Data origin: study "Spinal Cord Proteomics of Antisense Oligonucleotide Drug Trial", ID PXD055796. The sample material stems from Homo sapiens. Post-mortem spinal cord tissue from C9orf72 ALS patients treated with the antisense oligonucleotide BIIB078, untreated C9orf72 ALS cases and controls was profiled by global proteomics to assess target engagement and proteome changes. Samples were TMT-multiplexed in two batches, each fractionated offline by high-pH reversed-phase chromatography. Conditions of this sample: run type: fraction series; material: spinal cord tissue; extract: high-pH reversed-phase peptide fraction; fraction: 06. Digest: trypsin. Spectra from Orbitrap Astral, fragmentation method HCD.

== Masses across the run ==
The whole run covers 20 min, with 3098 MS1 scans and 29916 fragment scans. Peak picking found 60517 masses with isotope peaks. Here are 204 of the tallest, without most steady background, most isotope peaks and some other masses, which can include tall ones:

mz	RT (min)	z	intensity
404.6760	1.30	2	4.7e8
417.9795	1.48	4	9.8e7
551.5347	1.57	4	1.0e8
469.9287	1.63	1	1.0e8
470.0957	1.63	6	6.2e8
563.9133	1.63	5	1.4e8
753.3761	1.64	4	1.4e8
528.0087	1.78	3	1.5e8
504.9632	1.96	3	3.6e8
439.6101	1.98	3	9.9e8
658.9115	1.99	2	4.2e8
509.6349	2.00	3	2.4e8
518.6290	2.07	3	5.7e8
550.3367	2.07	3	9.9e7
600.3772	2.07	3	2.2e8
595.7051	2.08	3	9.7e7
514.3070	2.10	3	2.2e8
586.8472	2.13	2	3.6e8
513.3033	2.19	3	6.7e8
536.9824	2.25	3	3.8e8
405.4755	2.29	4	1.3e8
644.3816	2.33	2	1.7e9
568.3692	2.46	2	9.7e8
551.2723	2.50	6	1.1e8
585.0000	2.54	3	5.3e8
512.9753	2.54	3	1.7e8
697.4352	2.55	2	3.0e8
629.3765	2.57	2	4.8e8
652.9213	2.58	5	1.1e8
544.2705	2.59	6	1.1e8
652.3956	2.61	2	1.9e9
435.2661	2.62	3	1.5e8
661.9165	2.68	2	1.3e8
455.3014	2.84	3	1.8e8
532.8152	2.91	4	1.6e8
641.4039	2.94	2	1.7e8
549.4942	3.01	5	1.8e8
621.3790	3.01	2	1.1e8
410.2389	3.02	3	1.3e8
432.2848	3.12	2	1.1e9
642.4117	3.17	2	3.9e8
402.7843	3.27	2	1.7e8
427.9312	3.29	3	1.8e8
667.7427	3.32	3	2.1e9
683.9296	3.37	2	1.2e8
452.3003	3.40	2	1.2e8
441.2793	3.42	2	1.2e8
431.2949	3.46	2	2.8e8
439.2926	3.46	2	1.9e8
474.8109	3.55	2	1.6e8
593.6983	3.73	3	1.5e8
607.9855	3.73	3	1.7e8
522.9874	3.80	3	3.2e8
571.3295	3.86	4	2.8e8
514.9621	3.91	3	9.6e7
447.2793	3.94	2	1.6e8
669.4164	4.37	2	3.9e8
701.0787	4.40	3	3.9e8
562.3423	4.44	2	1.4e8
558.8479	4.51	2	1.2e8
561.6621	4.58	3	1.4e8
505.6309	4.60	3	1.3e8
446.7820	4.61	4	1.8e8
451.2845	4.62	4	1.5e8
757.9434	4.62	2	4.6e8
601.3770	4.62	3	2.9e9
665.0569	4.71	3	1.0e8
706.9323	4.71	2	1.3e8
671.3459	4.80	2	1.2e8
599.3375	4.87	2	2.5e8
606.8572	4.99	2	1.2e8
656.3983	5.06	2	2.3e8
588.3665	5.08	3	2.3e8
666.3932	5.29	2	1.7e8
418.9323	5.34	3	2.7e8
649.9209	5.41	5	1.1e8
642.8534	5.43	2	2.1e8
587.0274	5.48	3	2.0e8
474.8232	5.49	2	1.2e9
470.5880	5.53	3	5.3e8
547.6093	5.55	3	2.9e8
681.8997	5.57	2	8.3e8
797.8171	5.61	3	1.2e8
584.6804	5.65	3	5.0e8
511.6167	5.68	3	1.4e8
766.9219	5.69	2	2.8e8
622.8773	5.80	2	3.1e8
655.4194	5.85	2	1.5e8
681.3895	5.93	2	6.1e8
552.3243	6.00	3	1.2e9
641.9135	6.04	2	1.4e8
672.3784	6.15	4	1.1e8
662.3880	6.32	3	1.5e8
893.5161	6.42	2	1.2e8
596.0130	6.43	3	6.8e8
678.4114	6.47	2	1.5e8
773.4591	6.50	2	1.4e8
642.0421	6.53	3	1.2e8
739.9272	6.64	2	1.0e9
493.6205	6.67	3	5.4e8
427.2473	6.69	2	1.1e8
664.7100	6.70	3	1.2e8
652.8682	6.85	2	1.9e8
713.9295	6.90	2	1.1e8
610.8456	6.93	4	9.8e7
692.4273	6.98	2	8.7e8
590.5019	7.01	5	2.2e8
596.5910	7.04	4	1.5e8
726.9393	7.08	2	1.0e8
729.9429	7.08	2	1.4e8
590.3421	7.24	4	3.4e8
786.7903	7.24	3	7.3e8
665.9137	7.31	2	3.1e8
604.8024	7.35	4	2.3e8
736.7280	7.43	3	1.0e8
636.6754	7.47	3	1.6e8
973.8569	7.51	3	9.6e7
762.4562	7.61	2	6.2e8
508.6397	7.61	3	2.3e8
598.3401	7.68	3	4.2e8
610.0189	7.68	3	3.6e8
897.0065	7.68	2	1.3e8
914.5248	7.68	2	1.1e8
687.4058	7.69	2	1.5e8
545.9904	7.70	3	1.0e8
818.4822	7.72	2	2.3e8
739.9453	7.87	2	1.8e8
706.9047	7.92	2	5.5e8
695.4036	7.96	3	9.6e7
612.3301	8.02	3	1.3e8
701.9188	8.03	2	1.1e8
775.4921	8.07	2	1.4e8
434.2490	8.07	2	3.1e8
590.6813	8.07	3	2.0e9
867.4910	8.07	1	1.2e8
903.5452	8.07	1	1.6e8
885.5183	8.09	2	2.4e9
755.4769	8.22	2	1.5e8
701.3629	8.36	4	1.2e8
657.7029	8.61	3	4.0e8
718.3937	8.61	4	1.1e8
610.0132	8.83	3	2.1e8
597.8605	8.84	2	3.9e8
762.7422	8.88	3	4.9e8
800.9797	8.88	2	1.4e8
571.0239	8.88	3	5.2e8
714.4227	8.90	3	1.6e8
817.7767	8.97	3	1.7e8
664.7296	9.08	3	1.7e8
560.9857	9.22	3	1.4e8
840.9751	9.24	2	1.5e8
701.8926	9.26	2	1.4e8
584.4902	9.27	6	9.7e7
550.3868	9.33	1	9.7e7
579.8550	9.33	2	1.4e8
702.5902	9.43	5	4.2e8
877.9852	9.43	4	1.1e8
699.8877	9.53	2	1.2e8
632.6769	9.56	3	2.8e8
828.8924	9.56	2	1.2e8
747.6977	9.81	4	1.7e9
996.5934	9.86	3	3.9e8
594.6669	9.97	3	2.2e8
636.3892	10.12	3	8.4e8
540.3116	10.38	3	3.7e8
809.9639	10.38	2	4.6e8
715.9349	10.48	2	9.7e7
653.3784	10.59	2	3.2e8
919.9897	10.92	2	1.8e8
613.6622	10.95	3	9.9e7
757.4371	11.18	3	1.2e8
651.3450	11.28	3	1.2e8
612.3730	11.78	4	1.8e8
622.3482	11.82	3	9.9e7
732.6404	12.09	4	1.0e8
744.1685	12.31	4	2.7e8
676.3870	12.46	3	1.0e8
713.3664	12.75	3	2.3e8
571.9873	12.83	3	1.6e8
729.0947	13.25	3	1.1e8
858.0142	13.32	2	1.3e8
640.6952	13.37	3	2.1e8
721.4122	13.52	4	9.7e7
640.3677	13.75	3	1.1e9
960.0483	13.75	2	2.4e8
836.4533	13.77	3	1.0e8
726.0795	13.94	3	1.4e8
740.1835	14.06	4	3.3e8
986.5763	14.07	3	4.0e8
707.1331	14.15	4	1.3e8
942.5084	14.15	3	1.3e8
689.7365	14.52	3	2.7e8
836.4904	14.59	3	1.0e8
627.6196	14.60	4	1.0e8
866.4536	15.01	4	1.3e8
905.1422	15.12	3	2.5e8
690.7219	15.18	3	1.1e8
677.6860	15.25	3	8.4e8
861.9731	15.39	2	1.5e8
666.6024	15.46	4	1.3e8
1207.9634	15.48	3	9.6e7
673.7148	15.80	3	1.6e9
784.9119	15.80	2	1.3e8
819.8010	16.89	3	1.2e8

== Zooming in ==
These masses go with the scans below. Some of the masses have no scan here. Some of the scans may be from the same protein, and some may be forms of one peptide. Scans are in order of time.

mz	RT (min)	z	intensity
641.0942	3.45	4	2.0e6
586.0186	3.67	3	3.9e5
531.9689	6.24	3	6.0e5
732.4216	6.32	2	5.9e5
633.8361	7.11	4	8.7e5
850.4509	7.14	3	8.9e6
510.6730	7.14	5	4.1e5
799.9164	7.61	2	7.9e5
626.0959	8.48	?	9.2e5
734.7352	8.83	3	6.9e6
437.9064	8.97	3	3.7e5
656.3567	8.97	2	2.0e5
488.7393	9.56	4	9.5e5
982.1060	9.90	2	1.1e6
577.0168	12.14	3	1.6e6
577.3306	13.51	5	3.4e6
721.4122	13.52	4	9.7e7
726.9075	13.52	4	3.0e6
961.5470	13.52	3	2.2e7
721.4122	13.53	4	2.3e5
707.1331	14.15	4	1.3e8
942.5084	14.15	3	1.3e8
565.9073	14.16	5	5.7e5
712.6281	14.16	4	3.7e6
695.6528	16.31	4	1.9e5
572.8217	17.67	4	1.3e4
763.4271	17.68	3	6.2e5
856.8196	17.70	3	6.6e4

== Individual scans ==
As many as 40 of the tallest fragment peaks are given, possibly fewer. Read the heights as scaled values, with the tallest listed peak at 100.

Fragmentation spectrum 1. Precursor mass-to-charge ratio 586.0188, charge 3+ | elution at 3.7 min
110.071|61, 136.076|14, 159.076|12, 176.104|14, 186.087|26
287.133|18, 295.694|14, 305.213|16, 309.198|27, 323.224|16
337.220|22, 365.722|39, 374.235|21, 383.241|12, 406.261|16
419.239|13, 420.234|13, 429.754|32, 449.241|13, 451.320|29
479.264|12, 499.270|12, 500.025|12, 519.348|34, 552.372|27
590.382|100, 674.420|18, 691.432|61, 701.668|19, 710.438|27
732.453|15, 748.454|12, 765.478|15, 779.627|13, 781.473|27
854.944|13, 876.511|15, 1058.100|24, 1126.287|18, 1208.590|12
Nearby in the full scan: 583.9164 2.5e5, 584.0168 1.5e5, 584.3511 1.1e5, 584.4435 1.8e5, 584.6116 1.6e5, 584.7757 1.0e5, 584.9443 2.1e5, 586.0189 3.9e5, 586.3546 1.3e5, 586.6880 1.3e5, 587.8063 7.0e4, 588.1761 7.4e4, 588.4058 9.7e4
Putative peptide: (+304.21)-TIATGQVAGTTK(+304.21)
P(correct): 0.99
Peak identities:
110.071|61 (?), 136.076|14 (?), 159.076|12 (?), 176.104|14 (?), 186.087|26 (?)
287.133|18 (int. TGQ), 295.694|14 (?), 305.213|16 (intact tag), 309.198|27 (?), 323.224|16 (?)
337.220|22 (?), 365.722|39 (?), 374.235|21 (?), 383.241|12 (?), 406.261|16 (b1)
419.239|13 (?), 420.234|13 (?), 429.754|32 (?), 449.241|13 (?), 451.320|29 (y1)
479.264|12 (?), 499.270|12 (?), 500.025|12 (?), 519.348|34 (b2), 552.372|27 (y2)
590.382|100 (b3), 674.420|18 (?), 691.432|61 (b4), 701.668|19 (?), 710.438|27 (y4)
732.453|15 (?), 748.454|12 (b5), 765.478|15 (?), 779.627|13 (?), 781.473|27 (y5)
854.944|13 (?), 876.511|15 (b6), 1058.100|24 (?), 1126.287|18 (?), 1208.590|12 (?)

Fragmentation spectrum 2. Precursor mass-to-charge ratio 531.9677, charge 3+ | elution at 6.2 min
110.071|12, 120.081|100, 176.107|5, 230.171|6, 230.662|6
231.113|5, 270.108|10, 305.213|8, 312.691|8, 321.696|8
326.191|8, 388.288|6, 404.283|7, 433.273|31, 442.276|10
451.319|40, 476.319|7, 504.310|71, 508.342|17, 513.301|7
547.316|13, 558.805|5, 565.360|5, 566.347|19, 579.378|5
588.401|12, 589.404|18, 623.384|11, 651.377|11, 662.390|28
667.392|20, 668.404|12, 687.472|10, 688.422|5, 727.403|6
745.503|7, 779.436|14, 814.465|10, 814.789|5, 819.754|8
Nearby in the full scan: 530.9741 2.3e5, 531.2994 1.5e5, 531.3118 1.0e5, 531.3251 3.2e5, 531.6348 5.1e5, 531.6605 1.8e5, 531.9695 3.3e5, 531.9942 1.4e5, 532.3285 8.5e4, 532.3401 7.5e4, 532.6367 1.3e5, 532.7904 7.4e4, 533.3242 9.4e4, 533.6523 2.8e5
Putative peptide: (+304.21)-HLSEYISTALR
P(correct): 0.65
Alternative assignments: anything else 0.35
Peak identities:
110.071|12 (imm H), 120.081|100 (?), 176.107|5 (?), 230.171|6 (?), 230.662|6 (?)
231.113|5 (?), 270.108|10 (?), 305.213|8 (intact tag), 312.691|8 (b3-H2O^2), 321.696|8 (b3^2)
326.191|8 (?), 388.288|6 (?), 404.283|7 (?), 433.273|31 (?), 442.276|10 (b1)
451.319|40 (?), 476.319|7 (?), 504.310|71 (?), 508.342|17 (?), 513.301|7 (?)
547.316|13 (y5), 558.805|5 (b7-H2O^2), 565.360|5 (?), 566.347|19 (?), 579.378|5 (?)
588.401|12 (?), 589.404|18 (?), 623.384|11 (?), 651.377|11 (?), 662.390|28 (?)
667.392|20 (?), 668.404|12 (?), 687.472|10 (?), 688.422|5 (?), 727.403|6 (?)
745.503|7 (?), 779.436|14 (?), 814.465|10 (?), 814.789|5 (?), 819.754|8 (?)

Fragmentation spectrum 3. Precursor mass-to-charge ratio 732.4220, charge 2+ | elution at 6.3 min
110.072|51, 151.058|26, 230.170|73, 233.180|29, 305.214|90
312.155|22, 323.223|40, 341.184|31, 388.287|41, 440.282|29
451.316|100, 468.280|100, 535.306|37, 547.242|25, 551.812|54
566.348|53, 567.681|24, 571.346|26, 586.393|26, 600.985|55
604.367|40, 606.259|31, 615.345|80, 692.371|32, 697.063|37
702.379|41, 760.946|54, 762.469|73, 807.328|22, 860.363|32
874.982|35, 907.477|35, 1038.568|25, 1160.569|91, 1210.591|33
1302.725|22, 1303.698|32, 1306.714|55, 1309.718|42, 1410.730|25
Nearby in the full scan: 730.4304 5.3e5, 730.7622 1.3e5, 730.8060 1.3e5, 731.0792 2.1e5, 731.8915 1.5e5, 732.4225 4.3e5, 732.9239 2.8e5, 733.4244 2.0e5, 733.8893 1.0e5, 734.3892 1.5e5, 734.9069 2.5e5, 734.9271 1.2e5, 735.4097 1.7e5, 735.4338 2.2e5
Putative peptide: (+304.21)-YFSPVDK(+304.21)
P(correct): 0.95
Peak identities:
110.072|51 (?), 151.058|26 (?), 230.170|73 (?), 233.180|29 (?), 305.214|90 (intact tag)
312.155|22 (int. PVD), 323.223|40 (?), 341.184|31 (?), 388.287|41 (?), 440.282|29 (a1)
451.316|100 (y1), 468.280|100 (b1), 535.306|37 (?), 547.242|25 (?), 551.812|54 (?)
566.348|53 (y2), 567.681|24 (?), 571.346|26 (?), 586.393|26 (?), 600.985|55 (?)
604.367|40 (?), 606.259|31 (?), 615.345|80 (b2), 692.371|32 (?), 697.063|37 (?)
702.379|41 (b3), 760.946|54 (?), 762.469|73 (y4), 807.328|22 (?), 860.363|32 (?)
874.982|35 (?), 907.477|35 (?), 1038.568|25 (?), 1160.569|91 (?), 1210.591|33 (?)
1302.725|22 (?), 1303.698|32 (?), 1306.714|55 (?), 1309.718|42 (?), 1410.730|25 (?)

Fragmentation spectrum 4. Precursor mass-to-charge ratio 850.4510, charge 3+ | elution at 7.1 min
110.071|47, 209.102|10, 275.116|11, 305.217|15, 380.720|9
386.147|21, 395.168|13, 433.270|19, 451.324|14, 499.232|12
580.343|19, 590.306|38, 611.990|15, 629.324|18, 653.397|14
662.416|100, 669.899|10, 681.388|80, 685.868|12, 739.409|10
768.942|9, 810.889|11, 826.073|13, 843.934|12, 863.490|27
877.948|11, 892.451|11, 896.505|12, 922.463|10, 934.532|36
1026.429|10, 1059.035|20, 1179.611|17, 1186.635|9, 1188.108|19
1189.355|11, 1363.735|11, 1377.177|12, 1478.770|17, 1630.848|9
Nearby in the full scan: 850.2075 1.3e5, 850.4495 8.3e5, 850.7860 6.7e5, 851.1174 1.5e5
Putative peptide: (+304.21)-QFTPC(+57.02)QLLADHANSPNK(+304.21)
P(correct): 0.99
Peak identities:
110.071|47 (imm H), 209.102|10 (int. HA), 275.116|11 (?), 305.217|15 (intact tag), 380.720|9 (?)
386.147|21 (int. PC(+57.02)Q), 395.168|13 (int. ADHA), 433.270|19 (b1), 451.324|14 (y1), 499.232|12 (int. PC(+57.02)QL)
580.343|19 (b2), 590.306|38 (?), 611.990|15 (?), 629.324|18 (y9^2), 653.397|14 (a3)
662.416|100 (y3), 669.899|10 (?), 681.388|80 (b3), 685.868|12 (y10^2), 739.409|10 (?)
768.942|9 (?), 810.889|11 (?), 826.073|13 (?), 843.934|12 (b12^2), 863.490|27 (y5)
877.948|11 (y13-NH3^2), 892.451|11 (b13-NH3^2), 896.505|12 (?), 922.463|10 (?), 934.532|36 (y6)
1026.429|10 (?), 1059.035|20 (y16^2), 1179.611|17 (b7), 1186.635|9 (y8), 1188.108|19 (?)
1189.355|11 (?), 1363.735|11 (b9), 1377.177|12 (?), 1478.770|17 (b10), 1630.848|9 (?)

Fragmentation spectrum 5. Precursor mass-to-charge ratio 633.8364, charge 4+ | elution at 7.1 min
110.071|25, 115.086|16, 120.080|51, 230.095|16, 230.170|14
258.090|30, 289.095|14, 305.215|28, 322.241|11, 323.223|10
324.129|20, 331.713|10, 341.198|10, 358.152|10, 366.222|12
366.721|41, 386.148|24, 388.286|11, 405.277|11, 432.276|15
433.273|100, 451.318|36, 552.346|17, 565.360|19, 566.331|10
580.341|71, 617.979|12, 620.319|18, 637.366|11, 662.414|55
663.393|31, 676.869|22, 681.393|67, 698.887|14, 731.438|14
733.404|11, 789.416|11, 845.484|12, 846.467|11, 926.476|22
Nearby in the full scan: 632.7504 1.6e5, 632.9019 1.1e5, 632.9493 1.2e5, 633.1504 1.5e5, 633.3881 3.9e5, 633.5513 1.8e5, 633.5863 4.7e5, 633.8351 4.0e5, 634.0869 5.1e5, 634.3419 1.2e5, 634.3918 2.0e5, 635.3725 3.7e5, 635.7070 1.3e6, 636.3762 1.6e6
Putative peptide: (+304.21)-QFTPC(+57.02)QLLADHAN(-17.03)SPNK(+304.21)
P(correct): 0.25
Alternative assignments: (+304.21)-QFTPC(+57.02)Q(-17.03)LLADHANSPNK(+304.21) 0.10; anything else 0.65
The doubt is over which residue is modified.
Peak identities under the best match:
110.071|25 (imm H), 115.086|16 (?), 120.080|51 (imm F), 230.095|16 (int. PC(+57.02)-CO), 230.170|14 (?)
258.090|30 (int. PC(+57.02)), 289.095|14 (int. C(+57.02)Q), 305.215|28 (intact tag), 322.241|11 (?), 323.223|10 (?)
324.129|20 (int. ADH), 331.713|10 (y3^2), 341.198|10 (?), 358.152|10 (?), 366.222|12 (y4-H2O^2)
366.721|41 (y4-NH3^2), 386.148|24 (int. PC(+57.02)Q), 388.286|11 (?), 405.277|11 (a1), 432.276|15 (?)
433.273|100 (b1), 451.318|36 (y1), 552.346|17 (a2), 565.360|19 (y2), 566.331|10 (?)
580.341|71 (b2), 617.979|12 (y14^3), 620.319|18 (?), 637.366|11 (?), 662.414|55 (y3)
663.393|31 (?), 676.869|22 (?), 681.393|67 (b3), 698.887|14 (?), 731.438|14 (y4-H2O)
733.404|11 (?), 789.416|11 (y12-NH3^2), 845.484|12 (?), 846.467|11 (y5), 926.476|22 (y14^2)

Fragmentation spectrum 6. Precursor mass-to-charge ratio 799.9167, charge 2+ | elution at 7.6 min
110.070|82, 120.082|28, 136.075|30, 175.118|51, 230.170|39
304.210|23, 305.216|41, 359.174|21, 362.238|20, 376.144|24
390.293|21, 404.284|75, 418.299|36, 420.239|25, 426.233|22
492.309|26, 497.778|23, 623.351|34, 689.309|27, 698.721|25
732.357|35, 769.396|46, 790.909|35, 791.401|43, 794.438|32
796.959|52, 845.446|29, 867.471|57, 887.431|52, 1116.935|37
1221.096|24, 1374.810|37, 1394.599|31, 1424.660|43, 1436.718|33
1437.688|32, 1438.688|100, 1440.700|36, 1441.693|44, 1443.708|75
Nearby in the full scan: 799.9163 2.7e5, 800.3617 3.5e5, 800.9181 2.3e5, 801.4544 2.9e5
Putative peptide: (+304.21)-GFNMLINGGSER
P(correct): 0.80
Alternative assignments: anything else 0.20
Peak identities:
110.070|82 (?), 120.082|28 (imm F), 136.075|30 (?), 175.118|51 (y1), 230.170|39 (?)
304.210|23 (?), 305.216|41 (intact tag), 359.174|21 (int. NML), 362.238|20 (b1), 376.144|24 (?)
390.293|21 (?), 404.284|75 (?), 418.299|36 (?), 420.239|25 (?), 426.233|22 (?)
492.309|26 (?), 497.778|23 (?), 623.351|34 (b3), 689.309|27 (?), 698.721|25 (?)
732.357|35 (y7), 769.396|46 (?), 790.909|35 (precursor-H2O^2), 791.401|43 (precursor-NH3^2), 794.438|32 (?)
796.959|52 (?), 845.446|29 (y8), 867.471|57 (b5), 887.431|52 (?), 1116.935|37 (?)
1221.096|24 (?), 1374.810|37 (?), 1394.599|31 (?), 1424.660|43 (?), 1436.718|33 (?)
1437.688|32 (?), 1438.688|100 (?), 1440.700|36 (?), 1441.693|44 (?), 1443.708|75 (?)

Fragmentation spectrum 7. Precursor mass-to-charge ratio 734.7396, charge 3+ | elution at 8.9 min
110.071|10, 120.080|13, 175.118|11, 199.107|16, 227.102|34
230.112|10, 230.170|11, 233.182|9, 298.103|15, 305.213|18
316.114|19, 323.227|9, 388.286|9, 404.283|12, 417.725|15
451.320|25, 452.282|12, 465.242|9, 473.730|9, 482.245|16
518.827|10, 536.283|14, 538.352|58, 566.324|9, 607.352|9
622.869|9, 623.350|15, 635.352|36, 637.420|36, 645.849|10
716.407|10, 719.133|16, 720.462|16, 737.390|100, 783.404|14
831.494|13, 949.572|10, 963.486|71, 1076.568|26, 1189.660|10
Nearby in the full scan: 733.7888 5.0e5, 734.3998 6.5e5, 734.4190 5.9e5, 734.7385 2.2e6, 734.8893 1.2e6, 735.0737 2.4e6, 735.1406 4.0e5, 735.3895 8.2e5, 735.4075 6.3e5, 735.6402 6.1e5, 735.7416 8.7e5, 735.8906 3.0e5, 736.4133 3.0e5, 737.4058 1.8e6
Putative peptide: (+304.21)-FGGGNPELLTQM(+15.99)VSK(+304.21)
P(correct): 0.99
Peak identities:
110.071|10 (?), 120.080|13 (imm F), 175.118|11 (?), 199.107|16 (int. PE-CO), 227.102|34 (int. PE)
230.112|10 (int. TQ), 230.170|11 (?), 233.182|9 (?), 298.103|15 (?), 305.213|18 (intact tag)
316.114|19 (?), 323.227|9 (?), 388.286|9 (?), 404.283|12 (?), 417.725|15 (?)
451.320|25 (y1), 452.282|12 (b1), 465.242|9 (?), 473.730|9 (?), 482.245|16 (?)
518.827|10 (?), 536.283|14 (?), 538.352|58 (y2), 566.324|9 (b3), 607.352|9 (?)
622.869|9 (?), 623.350|15 (b4), 635.352|36 (?), 637.420|36 (y3), 645.849|10 (?)
716.407|10 (?), 719.133|16 (?), 720.462|16 (y4-CH4SO), 737.390|100 (b5), 783.404|14 (?)
831.494|13 (?), 949.572|10 (?), 963.486|71 (b7), 1076.568|26 (b8), 1189.660|10 (b9)

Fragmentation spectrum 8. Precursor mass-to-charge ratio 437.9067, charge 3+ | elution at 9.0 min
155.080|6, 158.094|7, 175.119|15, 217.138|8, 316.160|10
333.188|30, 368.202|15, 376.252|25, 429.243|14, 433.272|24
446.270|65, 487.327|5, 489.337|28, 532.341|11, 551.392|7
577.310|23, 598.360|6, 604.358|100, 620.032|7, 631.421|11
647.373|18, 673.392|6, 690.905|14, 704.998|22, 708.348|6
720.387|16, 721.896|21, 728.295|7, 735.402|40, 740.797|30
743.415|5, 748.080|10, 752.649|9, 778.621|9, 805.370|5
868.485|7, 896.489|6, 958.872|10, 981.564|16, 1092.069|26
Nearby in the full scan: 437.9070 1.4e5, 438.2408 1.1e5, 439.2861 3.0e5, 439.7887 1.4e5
Putative peptide: (+304.21)-ALDMMLTGR
P(correct): 0.99
Peak identities:
155.080|6 (?), 158.094|7 (y1-NH3), 175.119|15 (y1), 217.138|8 (?), 316.160|10 (y3-NH3)
333.188|30 (y3), 368.202|15 (?), 376.252|25 (b1), 429.243|14 (y4-NH3), 433.272|24 (?)
446.270|65 (y4), 487.327|5 (?), 489.337|28 (b2), 532.341|11 (?), 551.392|7 (?)
577.310|23 (y5), 598.360|6 (?), 604.358|100 (b3), 620.032|7 (?), 631.421|11 (?)
647.373|18 (?), 673.392|6 (?), 690.905|14 (?), 704.998|22 (?), 708.348|6 (y6)
720.387|16 (?), 721.896|21 (?), 728.295|7 (?), 735.402|40 (b4), 740.797|30 (?)
743.415|5 (?), 748.080|10 (?), 752.649|9 (?), 778.621|9 (?), 805.370|5 (y7-H2O)
868.485|7 (?), 896.489|6 (?), 958.872|10 (?), 981.564|16 (?), 1092.069|26 (?)

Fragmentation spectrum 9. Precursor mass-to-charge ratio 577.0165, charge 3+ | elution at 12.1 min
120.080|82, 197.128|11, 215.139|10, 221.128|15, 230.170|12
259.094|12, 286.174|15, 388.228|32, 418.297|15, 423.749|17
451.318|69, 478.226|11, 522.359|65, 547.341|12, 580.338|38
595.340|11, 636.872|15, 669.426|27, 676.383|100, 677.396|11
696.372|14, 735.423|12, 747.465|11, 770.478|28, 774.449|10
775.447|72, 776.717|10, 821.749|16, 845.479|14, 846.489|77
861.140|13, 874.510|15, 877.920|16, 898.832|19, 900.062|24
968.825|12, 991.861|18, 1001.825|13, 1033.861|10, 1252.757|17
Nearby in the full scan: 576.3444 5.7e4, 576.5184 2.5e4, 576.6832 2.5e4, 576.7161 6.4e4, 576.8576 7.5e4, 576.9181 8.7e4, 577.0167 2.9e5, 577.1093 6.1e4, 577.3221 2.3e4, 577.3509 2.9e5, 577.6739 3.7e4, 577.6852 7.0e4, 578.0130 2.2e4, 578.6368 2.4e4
Putative peptide: (+304.21)-LEEVAITFAK(+304.21)
P(correct): 0.99
Peak identities:
120.080|82 (imm F), 197.128|11 (int. IT-H2O), 215.139|10 (int. IT), 221.128|15 (?), 230.170|12 (?)
259.094|12 (int. EE), 286.174|15 (int. AIT), 388.228|32 (?), 418.297|15 (b1), 423.749|17 (?)
451.318|69 (y1), 478.226|11 (?), 522.359|65 (y2), 547.341|12 (b2), 580.338|38 (?)
595.340|11 (?), 636.872|15 (?), 669.426|27 (y3), 676.383|100 (b3), 677.396|11 (?)
696.372|14 (?), 735.423|12 (?), 747.465|11 (?), 770.478|28 (y4), 774.449|10 (?)
775.447|72 (b4), 776.717|10 (?), 821.749|16 (?), 845.479|14 (?), 846.489|77 (b5)
861.140|13 (?), 874.510|15 (?), 877.920|16 (?), 898.832|19 (?), 900.062|24 (?)
968.825|12 (?), 991.861|18 (?), 1001.825|13 (?), 1033.861|10 (?), 1252.757|17 (?)

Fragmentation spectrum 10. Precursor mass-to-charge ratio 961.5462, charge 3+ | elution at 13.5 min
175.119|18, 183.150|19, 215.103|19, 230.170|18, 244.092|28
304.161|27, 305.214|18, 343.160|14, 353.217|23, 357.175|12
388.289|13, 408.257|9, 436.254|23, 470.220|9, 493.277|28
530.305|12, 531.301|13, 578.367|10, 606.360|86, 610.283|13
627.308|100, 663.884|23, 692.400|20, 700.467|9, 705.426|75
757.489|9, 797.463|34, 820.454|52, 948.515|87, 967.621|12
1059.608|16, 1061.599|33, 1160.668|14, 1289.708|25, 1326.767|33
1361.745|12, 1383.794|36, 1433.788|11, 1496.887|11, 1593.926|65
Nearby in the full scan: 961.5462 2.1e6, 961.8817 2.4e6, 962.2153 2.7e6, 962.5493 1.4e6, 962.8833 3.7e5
Putative peptide: (+304.21)-MGLVDQLVEPLGPGLK(+304.21)PPEER
P(correct): 0.99
Peak identities:
175.119|18 (y1), 183.150|19 (?), 215.103|19 (int. VD), 230.170|18 (?), 244.092|28 (int. DQ)
304.161|27 (y2), 305.214|18 (intact tag), 343.160|14 (int. VDQ), 353.217|23 (?), 357.175|12 (int. DQL)
388.289|13 (?), 408.257|9 (a1), 436.254|23 (b1), 470.220|9 (?), 493.277|28 (b2)
530.305|12 (y6^2), 531.301|13 (?), 578.367|10 (a3), 606.360|86 (b3), 610.283|13 (y5-NH3)
627.308|100 (y5), 663.884|23 (y9^2), 692.400|20 (y10^2), 700.467|9 (int. PGLK(+304.21)), 705.426|75 (b4)
757.489|9 (?), 797.463|34 (y12^2), 820.454|52 (b5), 948.515|87 (b6), 967.621|12 (?)
1059.608|16 (y6), 1061.599|33 (b7), 1160.668|14 (b8), 1289.708|25 (b9), 1326.767|33 (y9)
1361.745|12 (?), 1383.794|36 (y10), 1433.788|11 (?), 1496.887|11 (y11), 1593.926|65 (y12)

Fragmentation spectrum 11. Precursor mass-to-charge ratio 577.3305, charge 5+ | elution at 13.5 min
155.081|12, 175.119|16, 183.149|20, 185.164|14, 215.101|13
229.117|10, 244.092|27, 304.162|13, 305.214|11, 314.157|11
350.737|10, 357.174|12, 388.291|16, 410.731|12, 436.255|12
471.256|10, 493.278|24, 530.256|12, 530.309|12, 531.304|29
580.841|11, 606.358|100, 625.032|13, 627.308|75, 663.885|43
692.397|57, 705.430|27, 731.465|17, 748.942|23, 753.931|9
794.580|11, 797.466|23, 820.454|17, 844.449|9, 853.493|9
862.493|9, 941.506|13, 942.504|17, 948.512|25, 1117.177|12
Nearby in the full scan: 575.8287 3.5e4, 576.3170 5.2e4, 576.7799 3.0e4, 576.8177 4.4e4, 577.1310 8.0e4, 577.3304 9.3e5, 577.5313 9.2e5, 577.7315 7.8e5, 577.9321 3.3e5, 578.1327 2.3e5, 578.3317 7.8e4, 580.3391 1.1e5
The same neutral mass as scan 10, at another charge and at about the same time. Recurring here: that scan's b6, y1, y2, y5, y6^2, y9^2, y10^2 and y12^2.
Putative peptide: (+304.21)-MGLVDQLVEPLGPGLK(+304.21)PPEER
P(correct): 0.99
Peak identities:
155.081|12 (int. GP), 175.119|16 (y1), 183.149|20 (?), 185.164|14 (?), 215.101|13 (int. VD)
229.117|10 (int. VE), 244.092|27 (int. DQ), 304.162|13 (y2), 305.214|11 (intact tag), 314.157|11 (y5^2)
350.737|10 (?), 357.174|12 (int. DQL), 388.291|16 (?), 410.731|12 (?), 436.255|12 (b1)
471.256|10 (?), 493.278|24 (b2), 530.256|12 (y4), 530.309|12 (y6^2), 531.304|29 (?)
580.841|11 (?), 606.358|100 (b3), 625.032|13 (?), 627.308|75 (y5), 663.885|43 (y9^2)
692.397|57 (y10^2), 705.430|27 (b4), 731.465|17 (?), 748.942|23 (y11^2), 753.931|9 (?)
794.580|11 (?), 797.466|23 (y12^2), 820.454|17 (b5), 844.449|9 (?), 853.493|9 (?)
862.493|9 (?), 941.506|13 (?), 942.504|17 (?), 948.512|25 (b6), 1117.177|12 (?)

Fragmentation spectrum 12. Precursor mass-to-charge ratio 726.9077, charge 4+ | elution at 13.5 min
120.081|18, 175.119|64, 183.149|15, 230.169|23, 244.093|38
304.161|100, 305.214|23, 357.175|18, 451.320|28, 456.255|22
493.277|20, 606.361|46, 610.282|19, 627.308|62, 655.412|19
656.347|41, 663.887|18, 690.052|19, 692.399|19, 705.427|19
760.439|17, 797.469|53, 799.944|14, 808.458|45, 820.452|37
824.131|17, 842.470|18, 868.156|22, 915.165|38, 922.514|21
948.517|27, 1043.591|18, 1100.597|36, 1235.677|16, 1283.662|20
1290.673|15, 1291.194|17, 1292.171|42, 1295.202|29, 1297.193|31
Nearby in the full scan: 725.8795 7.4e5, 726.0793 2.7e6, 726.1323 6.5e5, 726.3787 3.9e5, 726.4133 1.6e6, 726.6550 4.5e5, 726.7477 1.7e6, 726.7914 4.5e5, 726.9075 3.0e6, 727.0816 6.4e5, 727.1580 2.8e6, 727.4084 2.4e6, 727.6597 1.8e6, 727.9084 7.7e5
Compared with scan 10, this peptide measures about 21.98 Da heavier. Shared peaks include scan 10's b5, b6, y1, y2, y5, y9^2, y10^2 and y12^2.
Putative peptide: (+304.21)-MGLVDQLVEPLGPGLK(+304.21)PPEER with a sodium ion in place of a proton (+21.982 Da); the site is not settled
P(correct): 0.90
Peak identities:
120.081|18 (?), 175.119|64 (y1), 183.149|15 (?), 230.169|23 (?), 244.093|38 (int. DQ)
304.161|100 (y2), 305.214|23 (intact tag), 357.175|18 (int. DQL), 451.320|28 (?), 456.255|22 (?)
493.277|20 (b2), 606.361|46 (b3), 610.282|19 (y5-NH3), 627.308|62 (y5), 655.412|19 (?)
656.347|41 (?), 663.887|18 (y9^2), 690.052|19 (?), 692.399|19 (y10^2), 705.427|19 (b4)
760.439|17 (?), 797.469|53 (y12^2), 799.944|14 (?), 808.458|45 (?), 820.452|37 (b5)
824.131|17 (?), 842.470|18 (?), 868.156|22 (?), 915.165|38 (?), 922.514|21 (y14^2)
948.517|27 (b6), 1043.591|18 (b7-H2O), 1100.597|36 (y17^2), 1235.677|16 (?), 1283.662|20 (?)
1290.673|15 (?), 1291.194|17 (?), 1292.171|42 (?), 1295.202|29 (?), 1297.193|31 (?)

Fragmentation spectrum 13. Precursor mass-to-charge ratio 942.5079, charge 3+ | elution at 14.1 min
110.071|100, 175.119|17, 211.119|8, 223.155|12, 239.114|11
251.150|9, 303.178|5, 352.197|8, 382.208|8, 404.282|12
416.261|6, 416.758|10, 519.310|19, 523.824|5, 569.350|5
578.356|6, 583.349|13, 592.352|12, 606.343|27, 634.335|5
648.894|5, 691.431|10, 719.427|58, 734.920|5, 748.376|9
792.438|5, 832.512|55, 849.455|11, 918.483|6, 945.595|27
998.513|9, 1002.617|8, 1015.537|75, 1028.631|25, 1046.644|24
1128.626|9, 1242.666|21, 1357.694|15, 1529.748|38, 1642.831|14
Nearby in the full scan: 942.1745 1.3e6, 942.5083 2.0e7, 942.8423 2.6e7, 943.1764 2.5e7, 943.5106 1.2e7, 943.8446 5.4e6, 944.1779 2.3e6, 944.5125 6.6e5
Putative peptide: (+304.21)-VDSILLTHIGDDNLPGINSMLQR
P(correct): 0.99
Peak identities:
110.071|100 (imm H), 175.119|17 (y1), 211.119|8 (int. TH-CO), 223.155|12 (int. HI-CO), 239.114|11 (int. TH)
251.150|9 (int. HI), 303.178|5 (y2), 352.197|8 (int. LTH), 382.208|8 (int. NLPG), 404.282|12 (b1)
416.261|6 (y3), 416.758|10 (?), 519.310|19 (b2), 523.824|5 (?), 569.350|5 (?)
578.356|6 (?), 583.349|13 (b8-H2O^2), 592.352|12 (b8^2), 606.343|27 (b3), 634.335|5 (y5)
648.894|5 (b9^2), 691.431|10 (a4), 719.427|58 (b4), 734.920|5 (b11^2), 748.376|9 (y6)
792.438|5 (b12^2), 832.512|55 (b5), 849.455|11 (b13^2), 918.483|6 (y8), 945.595|27 (b6)
998.513|9 (y9-NH3), 1002.617|8 (?), 1015.537|75 (y9), 1028.631|25 (b7-H2O), 1046.644|24 (b7)
1128.626|9 (y10), 1242.666|21 (y11), 1357.694|15 (y12), 1529.748|38 (y14), 1642.831|14 (y15)

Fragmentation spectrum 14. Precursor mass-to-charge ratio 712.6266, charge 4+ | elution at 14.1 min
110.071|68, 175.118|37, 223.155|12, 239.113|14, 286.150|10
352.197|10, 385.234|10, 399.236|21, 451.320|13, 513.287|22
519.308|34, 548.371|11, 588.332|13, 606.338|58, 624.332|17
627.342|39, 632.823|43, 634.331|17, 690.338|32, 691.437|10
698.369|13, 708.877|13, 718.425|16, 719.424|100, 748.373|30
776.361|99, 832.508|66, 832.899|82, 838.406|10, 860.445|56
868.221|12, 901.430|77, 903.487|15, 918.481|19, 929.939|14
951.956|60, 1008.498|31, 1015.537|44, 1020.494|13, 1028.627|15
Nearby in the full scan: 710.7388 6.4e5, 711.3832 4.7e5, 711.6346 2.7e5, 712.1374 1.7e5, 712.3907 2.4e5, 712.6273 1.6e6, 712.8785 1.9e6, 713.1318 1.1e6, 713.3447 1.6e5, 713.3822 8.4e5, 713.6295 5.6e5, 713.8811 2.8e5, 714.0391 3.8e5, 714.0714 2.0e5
Against scan 13, the neutral mass is about 21.98 Da heavier. Shared peaks include scan 13's b3, b4, b5, y1, y5, y6, y8 and y9. Shifted by that mass, divided by the ion's charge: that scan's b13^2 to 860.445.
Putative peptide: (+304.21)-VDSILLTHIGDDNLPGINSMLQR with a sodium ion in place of a proton (+21.982 Da) (unlocalised)
P(correct): 0.90
Peak identities:
110.071|68 (imm H), 175.118|37 (y1), 223.155|12 (?), 239.113|14 (int. TH), 286.150|10 (y2-NH3)
352.197|10 (int. LTH), 385.234|10 (?), 399.236|21 (y3-NH3), 451.320|13 (?), 513.287|22 (?)
519.308|34 (b2), 548.371|11 (?), 588.332|13 (b3-H2O), 606.338|58 (b3), 624.332|17 (?)
627.342|39 (?), 632.823|43 (?), 634.331|17 (y5), 690.338|32 (y12^2), 691.437|10 (?)
698.369|13 (?), 708.877|13 (?), 718.425|16 (?), 719.424|100 (b4), 748.373|30 (y6)
776.361|99 (y14^2), 832.508|66 (b5), 832.899|82 (y15^2), 838.406|10 (?), 860.445|56 (b13^2)
868.221|12 (?), 901.430|77 (y16^2), 903.487|15 (?), 918.481|19 (y8), 929.939|14 (?)
951.956|60 (y17^2), 1008.498|31 (y18^2), 1015.537|44 (y9), 1020.494|13 (?), 1028.627|15 (b7-H2O)

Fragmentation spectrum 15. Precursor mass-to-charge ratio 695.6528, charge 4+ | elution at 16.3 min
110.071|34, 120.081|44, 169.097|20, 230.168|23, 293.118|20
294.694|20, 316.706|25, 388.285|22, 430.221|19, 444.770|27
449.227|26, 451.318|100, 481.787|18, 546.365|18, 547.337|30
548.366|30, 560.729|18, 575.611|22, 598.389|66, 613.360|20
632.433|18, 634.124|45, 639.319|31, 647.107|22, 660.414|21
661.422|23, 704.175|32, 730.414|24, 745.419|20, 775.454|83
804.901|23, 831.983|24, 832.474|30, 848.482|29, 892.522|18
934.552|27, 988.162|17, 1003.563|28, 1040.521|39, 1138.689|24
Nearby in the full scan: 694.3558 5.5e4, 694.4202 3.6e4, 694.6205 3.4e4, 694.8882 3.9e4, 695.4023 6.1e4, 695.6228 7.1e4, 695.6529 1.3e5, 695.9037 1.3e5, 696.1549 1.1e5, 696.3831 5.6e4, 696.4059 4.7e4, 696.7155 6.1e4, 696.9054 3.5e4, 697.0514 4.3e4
Putative peptide: (+304.21)-ILEDLDLDK(+304.21)FEELFK(+304.21)
P(correct): 0.90
Peak identities:
110.071|34 (?), 120.081|44 (imm F), 169.097|20 (?), 230.168|23 (?), 293.118|20 (?)
294.694|20 (?), 316.706|25 (?), 388.285|22 (?), 430.221|19 (?), 444.770|27 (?)
449.227|26 (?), 451.318|100 (y1), 481.787|18 (?), 546.365|18 (?), 547.337|30 (?)
548.366|30 (?), 560.729|18 (?), 575.611|22 (?), 598.389|66 (y2), 613.360|20 (?)
632.433|18 (a3), 634.124|45 (?), 639.319|31 (?), 647.107|22 (?), 660.414|21 (b3)
661.422|23 (int. LDK(+304.21)), 704.175|32 (?), 730.414|24 (?), 745.419|20 (?), 775.454|83 (b4)
804.901|23 (?), 831.983|24 (?), 832.474|30 (y8^2), 848.482|29 (?), 892.522|18 (?)
934.552|27 (?), 988.162|17 (?), 1003.563|28 (b6), 1040.521|39 (?), 1138.689|24 (?)

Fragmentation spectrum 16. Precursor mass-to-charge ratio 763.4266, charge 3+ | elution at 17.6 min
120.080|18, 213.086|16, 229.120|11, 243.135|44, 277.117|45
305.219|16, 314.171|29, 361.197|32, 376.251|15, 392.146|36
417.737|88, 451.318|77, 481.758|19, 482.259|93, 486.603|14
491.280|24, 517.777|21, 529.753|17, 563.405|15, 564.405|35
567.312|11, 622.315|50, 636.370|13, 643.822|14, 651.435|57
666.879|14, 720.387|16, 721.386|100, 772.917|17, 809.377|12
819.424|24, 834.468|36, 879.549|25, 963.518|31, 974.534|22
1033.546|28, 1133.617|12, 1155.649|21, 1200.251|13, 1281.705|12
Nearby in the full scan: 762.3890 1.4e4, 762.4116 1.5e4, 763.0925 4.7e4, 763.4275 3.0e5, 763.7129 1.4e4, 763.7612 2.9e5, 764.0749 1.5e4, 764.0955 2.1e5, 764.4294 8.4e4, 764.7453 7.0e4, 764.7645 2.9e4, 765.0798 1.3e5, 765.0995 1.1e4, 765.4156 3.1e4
Putative peptide: (+304.21)-ADMVIEAVFEDLSLK(+304.21)
P(correct): 0.99
Peak identities:
120.080|18 (imm F), 213.086|16 (?), 229.120|11 (int. DL), 243.135|44 (int. IE), 277.117|45 (int. FE)
305.219|16 (?), 314.171|29 (int. IEA), 361.197|32 (?), 376.251|15 (b1), 392.146|36 (int. FED)
417.737|88 (?), 451.318|77 (y1), 481.758|19 (?), 482.259|93 (?), 486.603|14 (?)
491.280|24 (b2), 517.777|21 (?), 529.753|17 (?), 563.405|15 (?), 564.405|35 (y2)
567.312|11 (?), 622.315|50 (b3), 636.370|13 (?), 643.822|14 (?), 651.435|57 (y3)
666.879|14 (?), 720.387|16 (?), 721.386|100 (b4), 772.917|17 (?), 809.377|12 (?)
819.424|24 (?), 834.468|36 (b5), 879.549|25 (y5), 963.518|31 (b6), 974.534|22 (?)
1033.546|28 (?), 1133.617|12 (b8), 1155.649|21 (y7), 1200.251|13 (?), 1281.705|12 (?)

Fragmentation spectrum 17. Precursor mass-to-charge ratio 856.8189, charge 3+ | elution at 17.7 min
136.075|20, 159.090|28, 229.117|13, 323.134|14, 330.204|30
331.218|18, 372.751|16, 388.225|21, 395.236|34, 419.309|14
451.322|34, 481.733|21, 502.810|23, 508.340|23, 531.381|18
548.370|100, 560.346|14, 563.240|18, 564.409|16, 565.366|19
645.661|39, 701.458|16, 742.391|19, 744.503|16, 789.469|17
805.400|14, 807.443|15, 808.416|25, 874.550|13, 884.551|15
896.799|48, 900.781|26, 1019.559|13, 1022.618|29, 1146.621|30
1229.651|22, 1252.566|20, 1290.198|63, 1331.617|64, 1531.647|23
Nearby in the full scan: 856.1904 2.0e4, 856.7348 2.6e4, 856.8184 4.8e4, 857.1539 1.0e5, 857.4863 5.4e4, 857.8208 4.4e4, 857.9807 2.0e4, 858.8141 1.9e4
Putative peptide: (+304.21)-LLEELEDTWLPYLTPK(+304.21)
P(correct): 0.90
Peak identities:
136.075|20 (imm Y), 159.090|28 (imm W), 229.117|13 (?), 323.134|14 (?), 330.204|30 (?)
331.218|18 (?), 372.751|16 (y4-H2O^2), 388.225|21 (?), 395.236|34 (?), 419.309|14 (?)
451.322|34 (y1), 481.733|21 (?), 502.810|23 (y6-H2O^2), 508.340|23 (?), 531.381|18 (b2)
548.370|100 (y2), 560.346|14 (?), 563.240|18 (?), 564.409|16 (?), 565.366|19 (?)
645.661|39 (?), 701.458|16 (?), 742.391|19 (?), 744.503|16 (y4-H2O), 789.469|17 (b4)
805.400|14 (?), 807.443|15 (?), 808.416|25 (?), 874.550|13 (?), 884.551|15 (b5-H2O)
896.799|48 (?), 900.781|26 (?), 1019.559|13 (?), 1022.618|29 (y6), 1146.621|30 (b7)
1229.651|22 (b8-H2O), 1252.566|20 (?), 1290.198|63 (?), 1331.617|64 (?), 1531.647|23 (?)

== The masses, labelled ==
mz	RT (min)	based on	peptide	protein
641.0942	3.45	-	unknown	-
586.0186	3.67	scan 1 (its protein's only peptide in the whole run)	(+304.21)-TIATGQVAGTTK(+304.21)	EML2 (or a close relative) (rests on one peptide)
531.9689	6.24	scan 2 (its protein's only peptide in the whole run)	(+304.21)-HLSEYISTALR (uncertain)	RUNDC3B, if the peptide is right (rests on one peptide)
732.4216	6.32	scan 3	(+304.21)-YFSPVDK(+304.21)	HADHA
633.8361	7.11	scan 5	(+304.21)-QFTPC(+57.02)QLLADHAN(-17.03)SPNK(+304.21) (only a guess)	HADHA, if the peptide is right
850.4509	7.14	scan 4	(+304.21)-QFTPC(+57.02)QLLADHANSPNK(+304.21)	HADHA
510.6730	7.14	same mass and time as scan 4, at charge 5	(+304.21)-QFTPC(+57.02)QLLADHANSPNK(+304.21)	HADHA
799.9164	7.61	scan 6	(+304.21)-GFNMLINGGSER (uncertain)	MAP1B, if the peptide is right
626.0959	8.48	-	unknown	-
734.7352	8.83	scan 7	(+304.21)-FGGGNPELLTQM(+15.99)VSK(+304.21)	HADHA
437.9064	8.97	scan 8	(+304.21)-ALDMMLTGR	HADHA
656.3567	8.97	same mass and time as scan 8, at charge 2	(+304.21)-ALDMMLTGR	HADHA
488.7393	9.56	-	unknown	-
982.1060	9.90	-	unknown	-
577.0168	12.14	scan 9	(+304.21)-LEEVAITFAK(+304.21)	HADHA
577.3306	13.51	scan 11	(+304.21)-MGLVDQLVEPLGPGLK(+304.21)PPEER	HADHA
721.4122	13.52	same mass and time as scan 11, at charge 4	(+304.21)-MGLVDQLVEPLGPGLK(+304.21)PPEER	HADHA
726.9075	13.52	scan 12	(+304.21)-MGLVDQLVEPLGPGLK(+304.21)PPEER, carrying a sodium ion in place of a proton (+21.982 Da) at an undetermined site	HADHA
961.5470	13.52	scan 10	(+304.21)-MGLVDQLVEPLGPGLK(+304.21)PPEER	HADHA
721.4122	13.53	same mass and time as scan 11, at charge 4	(+304.21)-MGLVDQLVEPLGPGLK(+304.21)PPEER	HADHA
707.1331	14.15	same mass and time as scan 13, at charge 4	(+304.21)-VDSILLTHIGDDNLPGINSMLQR	MAP1B
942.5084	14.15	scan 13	(+304.21)-VDSILLTHIGDDNLPGINSMLQR	MAP1B
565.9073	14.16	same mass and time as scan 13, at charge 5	(+304.21)-VDSILLTHIGDDNLPGINSMLQR	MAP1B
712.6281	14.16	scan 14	(+304.21)-VDSILLTHIGDDNLPGINSMLQR with a sodium ion in place of a proton (+21.982 Da) (unlocalised)	MAP1B
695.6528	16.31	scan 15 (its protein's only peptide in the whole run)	(+304.21)-ILEDLDLDK(+304.21)FEELFK(+304.21)	FMNL3 (rests on one peptide)
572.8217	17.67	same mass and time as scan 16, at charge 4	(+304.21)-ADMVIEAVFEDLSLK(+304.21)	HADHA
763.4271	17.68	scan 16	(+304.21)-ADMVIEAVFEDLSLK(+304.21)	HADHA
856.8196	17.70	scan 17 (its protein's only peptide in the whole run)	(+304.21)-LLEELEDTWLPYLTPK(+304.21)	FTO (rests on one peptide)

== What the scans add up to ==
- Scans 3, 4, 7, 8, 9, 10, 11, 12 and 16: 7 peptides of Trifunctional enzyme subunit alpha, mitochondrial (HADHA, P40939). These scans cover residues 197-205, 215-235, 240-249, 441-455, 499-505, 611-625 and 743-759 of its 763 residues. Scan 5 may belong here too.